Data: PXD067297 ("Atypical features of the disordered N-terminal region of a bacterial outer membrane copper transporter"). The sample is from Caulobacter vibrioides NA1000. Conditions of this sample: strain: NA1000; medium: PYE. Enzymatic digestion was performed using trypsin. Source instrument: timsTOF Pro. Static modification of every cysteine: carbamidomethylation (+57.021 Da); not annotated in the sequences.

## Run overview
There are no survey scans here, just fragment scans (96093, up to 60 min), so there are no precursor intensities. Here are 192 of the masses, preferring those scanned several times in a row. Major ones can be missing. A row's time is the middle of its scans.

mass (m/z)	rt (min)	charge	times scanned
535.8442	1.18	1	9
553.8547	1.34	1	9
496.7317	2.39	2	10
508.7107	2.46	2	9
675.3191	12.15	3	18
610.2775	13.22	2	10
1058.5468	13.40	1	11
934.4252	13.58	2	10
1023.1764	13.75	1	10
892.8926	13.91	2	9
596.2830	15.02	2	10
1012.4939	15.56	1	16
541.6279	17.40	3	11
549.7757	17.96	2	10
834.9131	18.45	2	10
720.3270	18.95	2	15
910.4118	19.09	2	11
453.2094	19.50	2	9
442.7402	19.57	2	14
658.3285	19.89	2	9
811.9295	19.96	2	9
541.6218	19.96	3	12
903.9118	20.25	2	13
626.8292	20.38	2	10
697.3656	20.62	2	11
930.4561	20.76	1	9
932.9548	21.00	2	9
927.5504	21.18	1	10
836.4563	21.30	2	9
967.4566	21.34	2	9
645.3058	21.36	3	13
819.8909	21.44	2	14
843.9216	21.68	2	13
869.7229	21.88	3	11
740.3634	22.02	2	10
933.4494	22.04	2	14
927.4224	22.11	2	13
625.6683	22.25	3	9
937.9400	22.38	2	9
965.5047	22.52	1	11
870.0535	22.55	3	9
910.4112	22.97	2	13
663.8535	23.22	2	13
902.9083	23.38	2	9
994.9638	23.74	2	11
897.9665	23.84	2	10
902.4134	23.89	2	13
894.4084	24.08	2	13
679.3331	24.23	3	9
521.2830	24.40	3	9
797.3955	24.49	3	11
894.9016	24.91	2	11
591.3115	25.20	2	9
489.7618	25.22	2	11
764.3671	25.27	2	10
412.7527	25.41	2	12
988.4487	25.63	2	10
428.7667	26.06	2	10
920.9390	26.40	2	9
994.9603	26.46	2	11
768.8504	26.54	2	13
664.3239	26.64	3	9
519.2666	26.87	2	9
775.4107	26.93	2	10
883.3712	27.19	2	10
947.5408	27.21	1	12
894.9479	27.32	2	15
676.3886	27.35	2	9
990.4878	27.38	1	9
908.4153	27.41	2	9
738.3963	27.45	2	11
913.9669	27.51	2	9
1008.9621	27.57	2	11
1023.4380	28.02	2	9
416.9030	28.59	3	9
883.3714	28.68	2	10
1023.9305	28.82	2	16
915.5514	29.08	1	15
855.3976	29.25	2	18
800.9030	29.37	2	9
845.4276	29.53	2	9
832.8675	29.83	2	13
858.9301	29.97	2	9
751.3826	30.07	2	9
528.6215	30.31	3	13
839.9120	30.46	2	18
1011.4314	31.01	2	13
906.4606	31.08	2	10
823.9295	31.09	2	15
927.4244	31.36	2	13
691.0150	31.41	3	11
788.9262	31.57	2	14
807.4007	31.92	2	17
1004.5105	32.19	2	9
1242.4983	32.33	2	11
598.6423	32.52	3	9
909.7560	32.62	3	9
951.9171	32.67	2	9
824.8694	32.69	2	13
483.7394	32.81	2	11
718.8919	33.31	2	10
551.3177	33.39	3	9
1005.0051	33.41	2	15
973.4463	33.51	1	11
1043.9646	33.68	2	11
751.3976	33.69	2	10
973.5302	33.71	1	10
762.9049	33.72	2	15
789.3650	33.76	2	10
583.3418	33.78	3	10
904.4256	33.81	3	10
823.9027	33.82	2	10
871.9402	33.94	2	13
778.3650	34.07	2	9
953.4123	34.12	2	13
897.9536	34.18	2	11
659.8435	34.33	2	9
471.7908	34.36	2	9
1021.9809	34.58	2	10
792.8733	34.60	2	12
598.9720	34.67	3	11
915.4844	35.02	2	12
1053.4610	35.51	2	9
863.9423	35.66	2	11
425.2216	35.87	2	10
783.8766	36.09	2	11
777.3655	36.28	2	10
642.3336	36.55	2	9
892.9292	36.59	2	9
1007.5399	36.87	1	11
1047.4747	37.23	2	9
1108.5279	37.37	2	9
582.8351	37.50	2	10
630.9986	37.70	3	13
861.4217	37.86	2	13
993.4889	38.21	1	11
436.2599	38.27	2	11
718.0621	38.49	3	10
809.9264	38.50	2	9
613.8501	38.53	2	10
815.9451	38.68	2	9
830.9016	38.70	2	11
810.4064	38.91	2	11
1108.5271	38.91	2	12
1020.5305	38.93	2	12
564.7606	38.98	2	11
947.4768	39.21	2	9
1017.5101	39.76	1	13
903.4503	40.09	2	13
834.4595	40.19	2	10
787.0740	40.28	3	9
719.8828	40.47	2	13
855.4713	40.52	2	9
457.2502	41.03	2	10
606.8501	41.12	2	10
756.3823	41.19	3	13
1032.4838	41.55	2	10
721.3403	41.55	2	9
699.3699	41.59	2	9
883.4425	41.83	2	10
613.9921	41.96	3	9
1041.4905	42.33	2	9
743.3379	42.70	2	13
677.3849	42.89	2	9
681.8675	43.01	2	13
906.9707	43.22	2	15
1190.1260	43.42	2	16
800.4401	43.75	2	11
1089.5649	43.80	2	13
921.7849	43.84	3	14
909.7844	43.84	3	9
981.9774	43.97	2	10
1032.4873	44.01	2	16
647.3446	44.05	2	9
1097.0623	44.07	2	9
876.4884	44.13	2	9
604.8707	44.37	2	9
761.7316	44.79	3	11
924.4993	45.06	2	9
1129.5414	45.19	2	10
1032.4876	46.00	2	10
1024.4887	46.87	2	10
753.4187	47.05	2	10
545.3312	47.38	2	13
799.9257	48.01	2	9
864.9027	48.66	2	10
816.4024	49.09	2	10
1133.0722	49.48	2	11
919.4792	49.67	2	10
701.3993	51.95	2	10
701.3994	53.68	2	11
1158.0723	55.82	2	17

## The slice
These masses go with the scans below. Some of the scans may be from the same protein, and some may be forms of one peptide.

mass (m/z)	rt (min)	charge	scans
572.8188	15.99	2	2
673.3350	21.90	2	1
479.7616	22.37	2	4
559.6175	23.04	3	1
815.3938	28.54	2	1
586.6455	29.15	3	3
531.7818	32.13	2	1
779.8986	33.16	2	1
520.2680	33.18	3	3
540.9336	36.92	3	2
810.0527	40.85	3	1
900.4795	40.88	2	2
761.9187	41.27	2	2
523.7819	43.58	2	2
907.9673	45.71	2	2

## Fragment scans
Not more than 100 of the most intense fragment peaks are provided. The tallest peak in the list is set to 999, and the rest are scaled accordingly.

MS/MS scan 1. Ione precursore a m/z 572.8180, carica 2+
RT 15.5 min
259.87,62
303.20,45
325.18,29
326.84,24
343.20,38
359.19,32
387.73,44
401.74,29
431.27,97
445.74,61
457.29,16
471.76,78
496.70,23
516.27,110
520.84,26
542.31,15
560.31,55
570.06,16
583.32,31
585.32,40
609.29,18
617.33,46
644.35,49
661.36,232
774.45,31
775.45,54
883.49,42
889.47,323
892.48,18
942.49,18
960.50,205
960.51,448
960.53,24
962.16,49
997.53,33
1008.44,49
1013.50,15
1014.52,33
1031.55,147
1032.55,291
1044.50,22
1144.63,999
Assignment: IAADLTEKGAR (very strong)
Protein: Signal recognition particle receptor FtsY (ftsY, A0A0H3CEE0)
Annotated peaks: 359.19 int. TEK, 387.73 y7++, 431.27 y4+, 471.76 y9-H2O++, 516.27 y10++, 542.31 y5-H2O+, 560.31 y5+, 585.32 b6+, 661.36 y6+, 774.45 y7+, 889.47 y8+, 942.49 y9-H2O+, 960.51 y9+, 1014.52 y10-NH3+, 1031.55 y10+, 1144.63 precursor+

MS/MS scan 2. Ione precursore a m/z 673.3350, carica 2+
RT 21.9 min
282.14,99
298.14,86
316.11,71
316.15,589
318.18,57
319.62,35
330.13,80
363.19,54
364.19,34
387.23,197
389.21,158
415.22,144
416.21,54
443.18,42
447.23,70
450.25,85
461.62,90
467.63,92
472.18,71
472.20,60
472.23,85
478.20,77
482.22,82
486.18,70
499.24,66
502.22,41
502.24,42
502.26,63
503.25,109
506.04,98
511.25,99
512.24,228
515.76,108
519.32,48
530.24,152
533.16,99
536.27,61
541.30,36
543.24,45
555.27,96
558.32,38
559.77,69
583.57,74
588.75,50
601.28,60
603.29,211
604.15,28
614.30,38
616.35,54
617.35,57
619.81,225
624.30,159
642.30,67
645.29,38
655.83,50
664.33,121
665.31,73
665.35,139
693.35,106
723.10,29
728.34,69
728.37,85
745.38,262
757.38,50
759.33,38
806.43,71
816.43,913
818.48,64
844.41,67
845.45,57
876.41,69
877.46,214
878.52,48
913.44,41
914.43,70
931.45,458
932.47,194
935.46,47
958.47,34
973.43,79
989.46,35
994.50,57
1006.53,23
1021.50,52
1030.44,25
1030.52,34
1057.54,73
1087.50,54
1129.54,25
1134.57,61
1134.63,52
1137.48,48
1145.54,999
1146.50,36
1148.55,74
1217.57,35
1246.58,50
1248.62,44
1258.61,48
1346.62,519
Assignment: VTDVDAELNAGNK (very strong)
Protein: TonB-dependent receptor (CCNA_00185, A0A0H3C662)
Annotated peaks: 298.14 b3-H2O+, 316.11 int. DAE, 316.15 b3+, 318.18 y3+, 330.13 int. DVD, 364.19 y7-H2O++, 389.21 y4+, 415.22 b4+, 503.25 y5+, 512.24 b5-H2O+, 515.76 y10++, 530.24 b5+, 601.28 b6+, 616.35 y6+, 664.33 precursor-H2O++, 728.37 y7-NH3+, 745.38 y7+, 816.43 y8+, 913.44 y9-H2O+, 914.43 y9-NH3+, 931.45 y9+, 1030.52 y10+, 1145.54 y11+, 1246.58 y12+

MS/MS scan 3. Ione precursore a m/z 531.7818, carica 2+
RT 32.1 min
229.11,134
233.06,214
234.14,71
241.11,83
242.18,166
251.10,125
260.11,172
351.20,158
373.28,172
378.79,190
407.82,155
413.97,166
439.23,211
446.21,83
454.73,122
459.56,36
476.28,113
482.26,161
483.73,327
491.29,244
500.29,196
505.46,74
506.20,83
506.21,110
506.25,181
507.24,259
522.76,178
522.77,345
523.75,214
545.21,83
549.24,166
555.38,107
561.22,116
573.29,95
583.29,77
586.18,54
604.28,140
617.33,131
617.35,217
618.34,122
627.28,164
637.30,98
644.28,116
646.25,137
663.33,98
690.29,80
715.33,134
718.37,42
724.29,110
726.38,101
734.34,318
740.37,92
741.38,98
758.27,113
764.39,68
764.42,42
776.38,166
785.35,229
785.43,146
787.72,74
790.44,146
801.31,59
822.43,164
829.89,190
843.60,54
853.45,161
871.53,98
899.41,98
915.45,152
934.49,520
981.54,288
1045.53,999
Assignment: QGLM[+15.9949]DELLK (very strong)
Protein: Signal recognition particle receptor FtsY (ftsY, A0A0H3CEE0)
Annotated peaks: 242.18 y2-H2O+, 373.28 y3+, 446.21 b4+, 522.77 precursor-H2O++, 561.22 b5+, 617.35 y5+, 690.29 b6+, 764.39 y6+, 785.35 b7-H2O+, 899.41 b8-NH3+, 934.49 y8+

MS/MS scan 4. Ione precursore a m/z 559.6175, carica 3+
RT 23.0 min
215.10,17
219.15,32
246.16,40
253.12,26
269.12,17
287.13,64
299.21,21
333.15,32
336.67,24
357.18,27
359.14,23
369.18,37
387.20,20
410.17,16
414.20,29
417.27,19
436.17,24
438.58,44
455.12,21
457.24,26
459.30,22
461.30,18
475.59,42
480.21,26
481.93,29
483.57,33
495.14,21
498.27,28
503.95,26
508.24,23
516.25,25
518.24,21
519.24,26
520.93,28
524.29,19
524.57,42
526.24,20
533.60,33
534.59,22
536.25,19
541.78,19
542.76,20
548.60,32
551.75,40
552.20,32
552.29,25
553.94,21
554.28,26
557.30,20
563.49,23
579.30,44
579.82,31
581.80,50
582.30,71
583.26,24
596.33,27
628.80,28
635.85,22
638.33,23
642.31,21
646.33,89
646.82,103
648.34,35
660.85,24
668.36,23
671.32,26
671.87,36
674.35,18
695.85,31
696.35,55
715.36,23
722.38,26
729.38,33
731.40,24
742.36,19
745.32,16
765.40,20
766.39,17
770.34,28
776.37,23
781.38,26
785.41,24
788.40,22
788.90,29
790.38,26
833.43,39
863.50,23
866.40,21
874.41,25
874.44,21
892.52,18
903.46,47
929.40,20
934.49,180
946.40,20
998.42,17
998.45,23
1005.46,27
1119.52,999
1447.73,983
Assignment: TQGVELDSAYRPNAR (very strong)
Protein: TonB-dependent receptor (CCNA_00185, A0A0H3C662)
Annotated peaks: 246.16 y2+, 269.12 b3-H2O+, 287.13 b3+, 369.18 b4-NH3+, 414.20 int. QGVE, 516.25 y9-H2O++, 553.94 precursor-NH3+++, 554.28 precursor-NH3+++ 13C, 581.80 y10++, 582.30 y10++ 13C, 596.33 y5-NH3+, 646.33 y11++, 695.85 y12++, 788.40 y14++, 934.49 y8+, 1447.73 y13+

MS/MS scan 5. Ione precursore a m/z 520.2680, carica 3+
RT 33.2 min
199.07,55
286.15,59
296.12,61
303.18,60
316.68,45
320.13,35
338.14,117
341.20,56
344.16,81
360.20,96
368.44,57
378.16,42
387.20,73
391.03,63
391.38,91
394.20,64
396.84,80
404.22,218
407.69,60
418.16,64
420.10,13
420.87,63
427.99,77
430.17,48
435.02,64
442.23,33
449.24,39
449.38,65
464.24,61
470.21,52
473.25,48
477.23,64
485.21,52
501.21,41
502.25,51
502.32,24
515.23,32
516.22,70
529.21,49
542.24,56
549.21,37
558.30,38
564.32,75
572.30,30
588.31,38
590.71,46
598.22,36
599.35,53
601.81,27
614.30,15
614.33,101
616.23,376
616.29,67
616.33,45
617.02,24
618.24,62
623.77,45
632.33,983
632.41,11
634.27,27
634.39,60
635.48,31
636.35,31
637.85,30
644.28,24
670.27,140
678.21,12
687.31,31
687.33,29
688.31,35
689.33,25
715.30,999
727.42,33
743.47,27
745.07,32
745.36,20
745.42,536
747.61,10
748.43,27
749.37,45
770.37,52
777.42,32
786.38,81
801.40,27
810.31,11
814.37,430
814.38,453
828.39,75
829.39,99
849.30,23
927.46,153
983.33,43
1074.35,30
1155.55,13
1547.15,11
Assignment: AEHYDVVLIDTAGR (very strong)
Protein: Signal recognition particle receptor FtsY (ftsY, A0A0H3CEE0)
Annotated peaks: 286.15 y3-NH3+, 303.18 y3+, 316.68 y6++, 320.13 b3-H2O+, 338.14 b3+, 378.16 int. YDV, 387.20 y4-NH3+, 404.22 y4+, 407.69 b7++, 430.17 int. EHY, 464.24 b8++, 477.23 int. YDVV, 501.21 b4+, 515.23 int. HYDV, 598.22 b5-H2O+, 614.33 y6-H2O+, 616.23 b5+, 632.33 y6+, 687.31 a6+, 715.30 b6+, 727.42 y7-H2O+, 745.42 y7+, 786.38 a7+, 814.38 b7+, 927.46 b8+, 1155.55 b10+

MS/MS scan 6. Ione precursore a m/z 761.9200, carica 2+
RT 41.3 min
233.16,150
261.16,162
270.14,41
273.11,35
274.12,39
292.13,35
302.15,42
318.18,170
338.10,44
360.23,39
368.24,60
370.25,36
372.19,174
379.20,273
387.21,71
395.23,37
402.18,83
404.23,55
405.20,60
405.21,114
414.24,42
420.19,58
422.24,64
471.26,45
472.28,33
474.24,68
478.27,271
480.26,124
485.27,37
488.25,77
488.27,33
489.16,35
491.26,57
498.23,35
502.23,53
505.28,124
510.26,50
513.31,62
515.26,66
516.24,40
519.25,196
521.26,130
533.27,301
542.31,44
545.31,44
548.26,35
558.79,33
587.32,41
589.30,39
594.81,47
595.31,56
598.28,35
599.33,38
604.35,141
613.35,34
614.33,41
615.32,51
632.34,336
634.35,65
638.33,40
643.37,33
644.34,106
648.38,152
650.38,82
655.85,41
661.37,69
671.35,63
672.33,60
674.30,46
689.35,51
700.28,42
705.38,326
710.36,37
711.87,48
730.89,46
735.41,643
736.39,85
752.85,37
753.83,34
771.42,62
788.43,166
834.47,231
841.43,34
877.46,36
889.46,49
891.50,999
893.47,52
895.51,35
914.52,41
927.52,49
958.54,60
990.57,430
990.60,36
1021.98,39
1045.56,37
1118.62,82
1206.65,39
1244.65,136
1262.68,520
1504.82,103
Assignment: IFGSQVGVSGIVMTK (very strong)
Protein: Signal recognition particle receptor FtsY (ftsY, A0A0H3CEE0)
Annotated peaks: 233.16 a2+, 261.16 b2+, 274.12 int. FGS-H2O, 292.13 int. FGS, 318.18 b3+, 372.19 int. GSQV, 379.20 y3+, 387.21 b4-H2O+, 405.21 b4+, 420.19 int. FGSQ, 478.27 y4+, 515.26 b5-H2O+, 516.24 b5-NH3+, 533.27 b5+, 594.81 y12-NH3++, 595.31 y12-NH3++ 13C, 614.33 b6-H2O+, 615.32 b6-NH3+, 632.34 b6+, 648.38 y6+, 661.37 a7+, 671.35 b7-H2O+, 672.33 b7-NH3+, 689.35 b7+, 705.38 y14++, 735.41 y7+, 788.43 b8+, 834.47 y8+, 891.50 y9+, 990.57 y10+, 1045.56 b11+, 1118.62 y11+, 1244.65 y13-H2O+, 1262.68 y13+

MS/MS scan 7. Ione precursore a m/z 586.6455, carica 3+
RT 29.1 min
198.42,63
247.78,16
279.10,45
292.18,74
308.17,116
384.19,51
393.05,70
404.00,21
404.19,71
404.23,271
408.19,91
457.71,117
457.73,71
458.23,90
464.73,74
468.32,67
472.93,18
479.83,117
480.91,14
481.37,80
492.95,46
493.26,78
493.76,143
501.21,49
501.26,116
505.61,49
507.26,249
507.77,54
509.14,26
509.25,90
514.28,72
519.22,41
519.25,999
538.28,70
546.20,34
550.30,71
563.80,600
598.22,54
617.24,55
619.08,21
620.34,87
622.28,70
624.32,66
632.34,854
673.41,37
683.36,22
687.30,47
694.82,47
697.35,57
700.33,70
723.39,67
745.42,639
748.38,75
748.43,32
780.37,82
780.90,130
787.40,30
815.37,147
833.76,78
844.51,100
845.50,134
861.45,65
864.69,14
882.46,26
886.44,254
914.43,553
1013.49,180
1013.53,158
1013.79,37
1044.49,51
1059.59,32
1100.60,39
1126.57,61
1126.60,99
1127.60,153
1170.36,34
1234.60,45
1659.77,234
Compared with scan 5, this peptide measures about 199.13 Da heavier. Recurring here: that scan's y4+, y6+ and y7+. Moved by the same mass, divided by the ion's charge: that scan's b4+ to 700.33 (b6+ here), b5+ to 815.37 (b7+ here), b6+ to 914.43 (b8+ here), b7+ to 1013.49 (b9+ here), b7++ to 507.26 (b9++ here).
Assignment: AKAEHYDVVLIDTAGR (strong)
Protein: Signal recognition particle receptor FtsY (ftsY, A0A0H3CEE0)
Annotated peaks: 279.10 int. YD, 404.23 y4+, 408.19 b7++, 457.73 b8++, 501.21 int. AEHY, 507.26 b9++, 519.25 y5+, 563.80 b10++, 620.34 b11++, 632.34 y6+, 700.33 b6+, 745.42 y7+, 815.37 b7+, 886.44 a8+, 914.43 b8+, 1013.49 b9+, 1126.60 b10+

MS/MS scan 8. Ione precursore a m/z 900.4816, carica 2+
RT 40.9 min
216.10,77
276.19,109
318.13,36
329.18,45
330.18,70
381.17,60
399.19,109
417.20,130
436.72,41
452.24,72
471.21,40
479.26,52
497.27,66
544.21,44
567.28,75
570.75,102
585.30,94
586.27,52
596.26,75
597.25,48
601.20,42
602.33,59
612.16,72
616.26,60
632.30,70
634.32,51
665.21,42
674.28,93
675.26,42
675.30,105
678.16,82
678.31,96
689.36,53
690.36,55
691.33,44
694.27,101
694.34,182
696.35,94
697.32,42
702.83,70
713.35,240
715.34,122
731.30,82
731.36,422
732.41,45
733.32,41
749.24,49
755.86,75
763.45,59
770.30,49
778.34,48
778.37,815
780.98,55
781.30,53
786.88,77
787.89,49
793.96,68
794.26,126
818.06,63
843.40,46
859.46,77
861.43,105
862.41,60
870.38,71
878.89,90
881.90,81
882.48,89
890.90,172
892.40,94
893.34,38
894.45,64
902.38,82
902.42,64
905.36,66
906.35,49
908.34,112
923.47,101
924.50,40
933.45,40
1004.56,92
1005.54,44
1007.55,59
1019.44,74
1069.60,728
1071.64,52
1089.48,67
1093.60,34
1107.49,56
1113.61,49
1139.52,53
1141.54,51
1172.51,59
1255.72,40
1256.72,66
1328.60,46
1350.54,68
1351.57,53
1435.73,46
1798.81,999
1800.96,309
Assignment: SETVQSVPLAVSVVGGDR (strong)
Protein: TonB-dependent receptor (CCNA_00185, A0A0H3C662)
Annotated peaks: 318.13 b3+, 399.19 b4-H2O+, 417.20 b4+, 585.30 y6-NH3+, 602.33 y6+, 632.30 b6+, 689.36 y7+, 713.35 b7-H2O+, 731.36 b7+, 859.46 y9+, 923.47 b9-H2O+, 1069.60 y11+, 1093.60 b11-H2O+, 1255.72 y13+

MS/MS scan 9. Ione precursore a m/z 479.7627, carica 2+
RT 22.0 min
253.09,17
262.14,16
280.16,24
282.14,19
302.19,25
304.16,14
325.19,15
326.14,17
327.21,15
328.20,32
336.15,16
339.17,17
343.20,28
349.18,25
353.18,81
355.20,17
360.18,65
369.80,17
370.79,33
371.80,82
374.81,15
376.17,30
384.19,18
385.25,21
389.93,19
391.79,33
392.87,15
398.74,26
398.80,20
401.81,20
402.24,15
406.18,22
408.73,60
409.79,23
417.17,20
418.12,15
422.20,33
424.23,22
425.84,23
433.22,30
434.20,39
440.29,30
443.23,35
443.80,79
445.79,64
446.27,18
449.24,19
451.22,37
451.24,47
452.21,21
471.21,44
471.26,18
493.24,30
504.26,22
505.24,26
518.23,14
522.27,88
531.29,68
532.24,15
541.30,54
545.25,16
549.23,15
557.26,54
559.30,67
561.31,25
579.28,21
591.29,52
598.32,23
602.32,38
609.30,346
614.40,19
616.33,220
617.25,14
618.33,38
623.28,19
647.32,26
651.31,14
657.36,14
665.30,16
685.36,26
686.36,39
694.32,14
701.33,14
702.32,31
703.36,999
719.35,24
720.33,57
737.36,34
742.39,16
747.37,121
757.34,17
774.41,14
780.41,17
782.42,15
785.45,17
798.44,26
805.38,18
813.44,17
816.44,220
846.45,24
Assignment: AAISGPLSDK (very strong)
Protein: TonB-dependent receptor (CCNA_00185, A0A0H3C662)
Annotated peaks: 262.14 y2+, 280.16 y5++, 325.19 b4-H2O+, 343.20 b4+, 349.18 y3+, 355.20 int. ISGP, 408.73 y8++, 471.26 precursor-NH3++, 541.30 y5-H2O+, 559.30 y5+, 598.32 y6-H2O+, 616.33 y6+, 685.36 y7-H2O+, 703.36 y7+, 798.44 y8-H2O+, 816.44 y8+

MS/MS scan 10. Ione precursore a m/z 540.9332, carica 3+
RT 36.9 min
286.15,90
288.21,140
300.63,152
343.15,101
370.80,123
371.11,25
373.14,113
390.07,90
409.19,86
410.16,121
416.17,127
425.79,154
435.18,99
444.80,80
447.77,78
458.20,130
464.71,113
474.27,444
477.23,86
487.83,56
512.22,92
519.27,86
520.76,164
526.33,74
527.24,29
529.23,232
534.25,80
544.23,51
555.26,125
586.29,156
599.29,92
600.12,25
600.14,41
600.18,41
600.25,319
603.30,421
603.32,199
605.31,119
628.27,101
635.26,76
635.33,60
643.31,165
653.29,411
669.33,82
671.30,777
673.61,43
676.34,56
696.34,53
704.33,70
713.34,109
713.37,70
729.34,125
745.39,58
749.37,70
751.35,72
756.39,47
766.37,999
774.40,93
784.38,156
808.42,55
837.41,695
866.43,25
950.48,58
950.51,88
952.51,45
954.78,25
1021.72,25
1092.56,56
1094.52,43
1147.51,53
Assignment: PTGSDAAALAYEAVER (strong)
Protein: Signal recognition particle receptor FtsY (ftsY, A0A0H3CEE0)
Annotated peaks: 286.15 y2-H2O+, 474.27 y4+, 477.23 int. LAYE, 529.23 b6+, 586.29 y5-NH3+, 600.25 b7+, 603.30 y5+, 653.29 b8-H2O+, 671.30 b8+, 756.39 a9+, 766.37 y6+, 784.38 b9+, 837.41 y7+, 950.51 y8+, 1092.56 y10+

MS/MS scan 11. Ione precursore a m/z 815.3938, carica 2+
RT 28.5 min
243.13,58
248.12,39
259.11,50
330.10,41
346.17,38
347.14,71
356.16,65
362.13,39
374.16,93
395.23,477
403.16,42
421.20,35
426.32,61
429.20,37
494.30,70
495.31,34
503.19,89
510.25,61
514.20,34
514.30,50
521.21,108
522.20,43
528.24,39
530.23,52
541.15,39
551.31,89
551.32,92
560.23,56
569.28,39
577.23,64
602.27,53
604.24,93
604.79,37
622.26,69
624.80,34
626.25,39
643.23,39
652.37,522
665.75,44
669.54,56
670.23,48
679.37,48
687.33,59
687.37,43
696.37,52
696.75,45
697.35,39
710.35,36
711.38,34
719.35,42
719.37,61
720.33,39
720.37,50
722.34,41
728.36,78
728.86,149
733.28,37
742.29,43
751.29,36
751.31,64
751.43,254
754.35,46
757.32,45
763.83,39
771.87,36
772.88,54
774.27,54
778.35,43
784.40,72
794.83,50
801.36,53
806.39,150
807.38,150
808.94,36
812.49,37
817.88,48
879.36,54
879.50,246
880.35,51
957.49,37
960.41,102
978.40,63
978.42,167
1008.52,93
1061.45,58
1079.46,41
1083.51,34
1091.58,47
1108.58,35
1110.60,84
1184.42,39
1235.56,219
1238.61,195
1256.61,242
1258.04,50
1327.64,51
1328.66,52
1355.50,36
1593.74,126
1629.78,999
Assignment: SSQAM[+15.9949]TEQVTGVFTK (very strong)
Protein: Signal recognition particle receptor FtsY (ftsY, A0A0H3CEE0)
Annotated peaks: 346.17 a4+, 347.14 int. QAM[+15.9949], 356.16 b4-H2O+, 374.16 b4+, 395.23 y3+, 494.30 y4+, 503.19 b5-H2O+, 521.21 b5+, 551.32 y5+, 604.24 b6-H2O+, 622.26 b6+, 652.37 y6+, 719.35 y13-H2O++, 728.36 y13++, 733.28 b7-H2O+, 751.29 b7+, 751.43 y7+, 771.87 y14++, 806.39 precursor-H2O++, 879.36 b8+, 879.50 y8+, 960.41 b9-H2O+, 978.42 b9+, 1008.52 y9+, 1061.45 b10-H2O+, 1079.46 b10+, 1091.58 y10-H2O+, 1235.56 b12+, 1238.61 y11-H2O+, 1256.61 y11+, 1327.64 y12+, 1629.78 precursor+

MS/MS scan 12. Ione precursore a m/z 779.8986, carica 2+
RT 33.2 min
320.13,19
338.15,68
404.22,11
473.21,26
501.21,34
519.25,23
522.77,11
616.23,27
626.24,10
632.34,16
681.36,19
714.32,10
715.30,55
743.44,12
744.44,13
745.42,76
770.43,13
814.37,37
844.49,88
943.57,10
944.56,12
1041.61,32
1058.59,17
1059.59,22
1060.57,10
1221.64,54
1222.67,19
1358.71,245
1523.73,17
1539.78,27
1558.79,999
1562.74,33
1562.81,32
The same neutral mass as scan 5, in a different charge state and at about the same time. The peaks in common include that scan's b3+, b4+, b5+, b6+, b7+, y4+, y6+ and y7+.
Assignment: AEHYDVVLIDTAGR (very strong)
Protein: Signal recognition particle receptor FtsY (ftsY, A0A0H3CEE0)
Annotated peaks: 320.13 b3-H2O+, 338.15 b3+, 404.22 y4+, 473.21 a4+, 501.21 b4+, 519.25 y5+, 616.23 b5+, 632.34 y6+, 715.30 b6+, 745.42 y7+, 814.37 b7+, 844.49 y8+, 943.57 y9+, 1058.59 y10+, 1059.59 y10+ 13C, 1221.64 y11+, 1358.71 y12+, 1558.79 precursor+

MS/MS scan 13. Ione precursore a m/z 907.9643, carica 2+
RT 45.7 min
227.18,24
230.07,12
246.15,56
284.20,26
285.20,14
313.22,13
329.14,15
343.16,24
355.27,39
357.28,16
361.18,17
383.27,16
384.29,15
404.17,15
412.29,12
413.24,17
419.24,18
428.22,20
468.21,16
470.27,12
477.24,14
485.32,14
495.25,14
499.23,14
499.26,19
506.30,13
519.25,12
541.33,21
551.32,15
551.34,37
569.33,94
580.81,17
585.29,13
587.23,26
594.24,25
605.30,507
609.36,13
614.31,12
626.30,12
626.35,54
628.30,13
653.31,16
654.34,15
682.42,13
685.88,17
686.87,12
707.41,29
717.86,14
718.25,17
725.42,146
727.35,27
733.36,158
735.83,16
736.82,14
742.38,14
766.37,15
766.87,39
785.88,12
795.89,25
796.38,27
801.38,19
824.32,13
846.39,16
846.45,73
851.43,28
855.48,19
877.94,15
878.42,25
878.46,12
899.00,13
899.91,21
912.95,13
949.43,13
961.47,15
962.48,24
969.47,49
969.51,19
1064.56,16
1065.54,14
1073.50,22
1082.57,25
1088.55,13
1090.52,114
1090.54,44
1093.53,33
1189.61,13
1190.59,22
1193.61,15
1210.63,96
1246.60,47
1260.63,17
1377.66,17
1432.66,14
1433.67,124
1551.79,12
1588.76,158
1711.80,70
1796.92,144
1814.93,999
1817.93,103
Assignment: LIGVGEGVEDLQPFDAR (very strong)
Protein: Signal recognition particle receptor FtsY (ftsY, A0A0H3CEE0)
Annotated peaks: 227.18 b2+, 246.15 y2+, 284.20 b3+, 343.16 int. GVGE, 355.27 a4+, 361.18 y3+, 383.27 b4+, 541.33 a6+, 551.32 b6-H2O+, 569.33 b6+, 605.30 y5+, 626.35 b7+, 707.41 b8-H2O+, 725.42 b8+, 733.36 y6+, 766.37 y14++, 785.88 y15-H2O++, 846.45 y7+, 851.43 y16++, 961.47 y8+, 969.47 b10+, 1064.56 b11-H2O+, 1073.50 y9-NH3+, 1082.57 b11+, 1090.52 y9+, 1189.61 y10+, 1193.61 b12-NH3+, 1210.63 b12+, 1246.60 y11+, 1432.66 y13+, 1551.79 b15-H2O+, 1588.76 y15+, 1814.93 precursor+

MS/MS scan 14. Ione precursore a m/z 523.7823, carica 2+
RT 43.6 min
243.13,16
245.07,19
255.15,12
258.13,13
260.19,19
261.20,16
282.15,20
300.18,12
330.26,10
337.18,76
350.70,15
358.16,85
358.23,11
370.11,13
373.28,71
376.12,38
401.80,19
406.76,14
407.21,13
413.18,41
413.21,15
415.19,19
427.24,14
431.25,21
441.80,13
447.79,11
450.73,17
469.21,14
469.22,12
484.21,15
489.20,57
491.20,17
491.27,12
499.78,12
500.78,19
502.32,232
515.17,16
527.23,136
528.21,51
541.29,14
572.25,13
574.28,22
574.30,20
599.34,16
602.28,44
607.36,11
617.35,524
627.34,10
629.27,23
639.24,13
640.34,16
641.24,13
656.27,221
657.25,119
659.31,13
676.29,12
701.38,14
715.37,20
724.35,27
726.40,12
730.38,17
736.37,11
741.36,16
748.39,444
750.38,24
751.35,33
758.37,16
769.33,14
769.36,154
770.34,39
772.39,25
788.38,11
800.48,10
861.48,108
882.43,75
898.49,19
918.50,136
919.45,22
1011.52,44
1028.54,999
Against scan 3, this peptide measures about 16.00 Da lighter. Shared peaks include scan 3's y3+ and y5+. Shifted by that mass: that scan's y6+ to 748.39, y8+ to 918.50.
Assignment: QGLMDELLK (very strong)
Protein: Signal recognition particle receptor FtsY (ftsY, A0A0H3CEE0)
Annotated peaks: 282.15 b3-NH3+, 300.18 y5-H2O++, 358.16 int. DEL, 373.28 y3+, 376.12 int. MDE, 413.18 b4-NH3+, 489.20 int. LMDE, 502.32 y4+, 527.23 b5-H2O+, 528.21 b5-NH3+, 599.34 y5-H2O+, 617.35 y5+, 656.27 b6-H2O+, 657.25 b6-NH3+, 730.38 y6-H2O+, 748.39 y6+, 769.36 b7-H2O+, 770.34 b7-NH3+, 861.48 y7+, 882.43 b8-H2O+, 918.50 y8+

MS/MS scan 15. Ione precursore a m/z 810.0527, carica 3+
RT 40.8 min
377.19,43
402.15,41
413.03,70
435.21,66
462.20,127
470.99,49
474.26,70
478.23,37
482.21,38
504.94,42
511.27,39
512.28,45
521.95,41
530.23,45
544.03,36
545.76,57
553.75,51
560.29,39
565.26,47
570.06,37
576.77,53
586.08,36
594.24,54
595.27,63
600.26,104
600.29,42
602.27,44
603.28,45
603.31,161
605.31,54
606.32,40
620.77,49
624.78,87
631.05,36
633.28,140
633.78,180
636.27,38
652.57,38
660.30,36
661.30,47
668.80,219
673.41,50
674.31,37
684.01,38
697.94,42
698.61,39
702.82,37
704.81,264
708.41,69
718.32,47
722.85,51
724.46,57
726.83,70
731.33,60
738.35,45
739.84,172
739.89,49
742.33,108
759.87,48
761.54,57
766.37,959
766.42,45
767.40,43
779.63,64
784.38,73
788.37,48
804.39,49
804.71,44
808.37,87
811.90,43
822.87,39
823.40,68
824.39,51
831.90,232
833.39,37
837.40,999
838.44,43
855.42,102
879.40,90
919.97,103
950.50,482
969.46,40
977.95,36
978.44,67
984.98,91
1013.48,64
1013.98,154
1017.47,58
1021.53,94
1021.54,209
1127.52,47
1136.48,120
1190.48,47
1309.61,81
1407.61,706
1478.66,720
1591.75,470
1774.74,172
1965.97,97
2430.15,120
Relative to scan 10, the neutral mass is about 807.36 Da heavier. Shared peaks include scan 10's y4+, y5+, y6+, y7+ and y8+. Shifted by that mass: scan 10's b7+ to 1407.61 (b15+ here), b8+ to 1478.66 (b16+ here), b9+ to 1591.75 (b17+ here).
Assignment: AGADFMSKPTGSDAAALAYEAVER (very strong)
Protein: Signal recognition particle receptor FtsY (ftsY, A0A0H3CEE0)
Annotated peaks: 462.20 b5+, 474.26 y4+, 511.27 y9++, 603.31 y5+, 633.28 b13++, 633.78 b13++ 13C, 668.80 b14++, 731.33 b16-NH3++, 739.84 b16++, 766.37 y6+, 808.37 b8+, 831.90 b18++, 837.40 y7+, 950.50 y8+, 977.95 b20++, 1013.48 b21++, 1021.53 y9+, 1127.52 b23++, 1407.61 b15+, 1478.66 b16+, 1591.75 b17+

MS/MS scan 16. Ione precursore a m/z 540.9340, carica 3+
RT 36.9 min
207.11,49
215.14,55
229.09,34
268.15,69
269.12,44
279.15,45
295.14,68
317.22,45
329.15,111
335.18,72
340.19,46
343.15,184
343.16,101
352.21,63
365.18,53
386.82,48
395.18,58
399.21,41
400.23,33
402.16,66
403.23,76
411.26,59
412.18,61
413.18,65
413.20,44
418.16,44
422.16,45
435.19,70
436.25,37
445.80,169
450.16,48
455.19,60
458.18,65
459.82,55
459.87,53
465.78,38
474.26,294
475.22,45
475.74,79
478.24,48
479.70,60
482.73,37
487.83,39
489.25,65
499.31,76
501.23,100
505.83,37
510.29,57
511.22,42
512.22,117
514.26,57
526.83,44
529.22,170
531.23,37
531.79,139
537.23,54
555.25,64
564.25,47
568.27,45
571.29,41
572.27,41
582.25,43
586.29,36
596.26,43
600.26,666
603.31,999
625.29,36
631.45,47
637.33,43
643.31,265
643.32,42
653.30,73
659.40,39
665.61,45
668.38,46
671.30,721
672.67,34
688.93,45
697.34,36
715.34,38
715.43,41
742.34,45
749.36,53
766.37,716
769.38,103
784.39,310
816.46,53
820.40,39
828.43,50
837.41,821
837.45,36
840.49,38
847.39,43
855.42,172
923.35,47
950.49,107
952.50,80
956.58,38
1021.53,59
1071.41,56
Same precursor as scan 10 and at about the same time. The peaks in common include scan 10's b7+, b8+, b9+, y4+, y5+, y6+, y7+ and y8+.
Assignment: PTGSDAAALAYEAVER (very strong)
Protein: Signal recognition particle receptor FtsY (ftsY, A0A0H3CEE0)
Annotated peaks: 329.15 int. DAAA, 343.16 b4+, 403.23 y3+, 435.19 int. AYEA, 458.18 b5+, 474.26 y4+, 475.74 y8++, 501.23 a6+, 511.22 b6-H2O+, 529.22 b6+, 572.27 a7+, 582.25 b7-H2O+, 586.29 y5-NH3+, 600.26 b7+, 603.31 y5+, 653.30 b8-H2O+, 671.30 b8+, 766.37 y6+, 784.39 b9+, 820.40 y7-NH3+, 837.41 y7+, 855.42 b10+, 950.49 y8+, 1021.53 y9+

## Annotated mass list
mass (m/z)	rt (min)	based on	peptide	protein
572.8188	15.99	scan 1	IAADLTEKGAR	ftsY
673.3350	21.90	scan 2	VTDVDAELNAGNK	TonB-dependent receptor (A0A0H3C662)
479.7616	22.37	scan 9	AAISGPLSDK	TonB-dependent receptor (A0A0H3C662)
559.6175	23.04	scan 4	TQGVELDSAYRPNAR	TonB-dependent receptor (A0A0H3C662)
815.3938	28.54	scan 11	SSQAM[+15.9949]TEQVTGVFTK	ftsY
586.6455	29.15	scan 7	AKAEHYDVVLIDTAGR	ftsY
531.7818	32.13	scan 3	QGLM[+15.9949]DELLK	ftsY
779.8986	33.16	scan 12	AEHYDVVLIDTAGR	ftsY
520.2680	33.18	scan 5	AEHYDVVLIDTAGR	ftsY
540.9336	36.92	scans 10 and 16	PTGSDAAALAYEAVER	ftsY
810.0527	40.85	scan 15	AGADFMSKPTGSDAAALAYEAVER	ftsY
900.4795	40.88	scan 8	SETVQSVPLAVSVVGGDR	TonB-dependent receptor (A0A0H3C662)
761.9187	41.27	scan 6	IFGSQVGVSGIVMTK	ftsY
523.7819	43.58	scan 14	QGLMDELLK	ftsY
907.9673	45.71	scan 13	LIGVGEGVEDLQPFDAR	ftsY

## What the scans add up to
- Scans 1, 3, 5, 6, 7, 10, 11, 12, 13, 14, 15 and 16: 9 peptides of Signal recognition particle receptor FtsY (ftsY, A0A0H3CEE0). These scans cover residues 22-36, 129-139, 163-202, 207-215, 249-263 and 286-302 of its 313 residues.
- Scans 2, 4, 8 and 9: 4 peptides of TonB-dependent receptor (CCNA_00185, A0A0H3C662). These scans cover residues 84-101, 226-235, 334-346 and 653-667 of its 841 residues.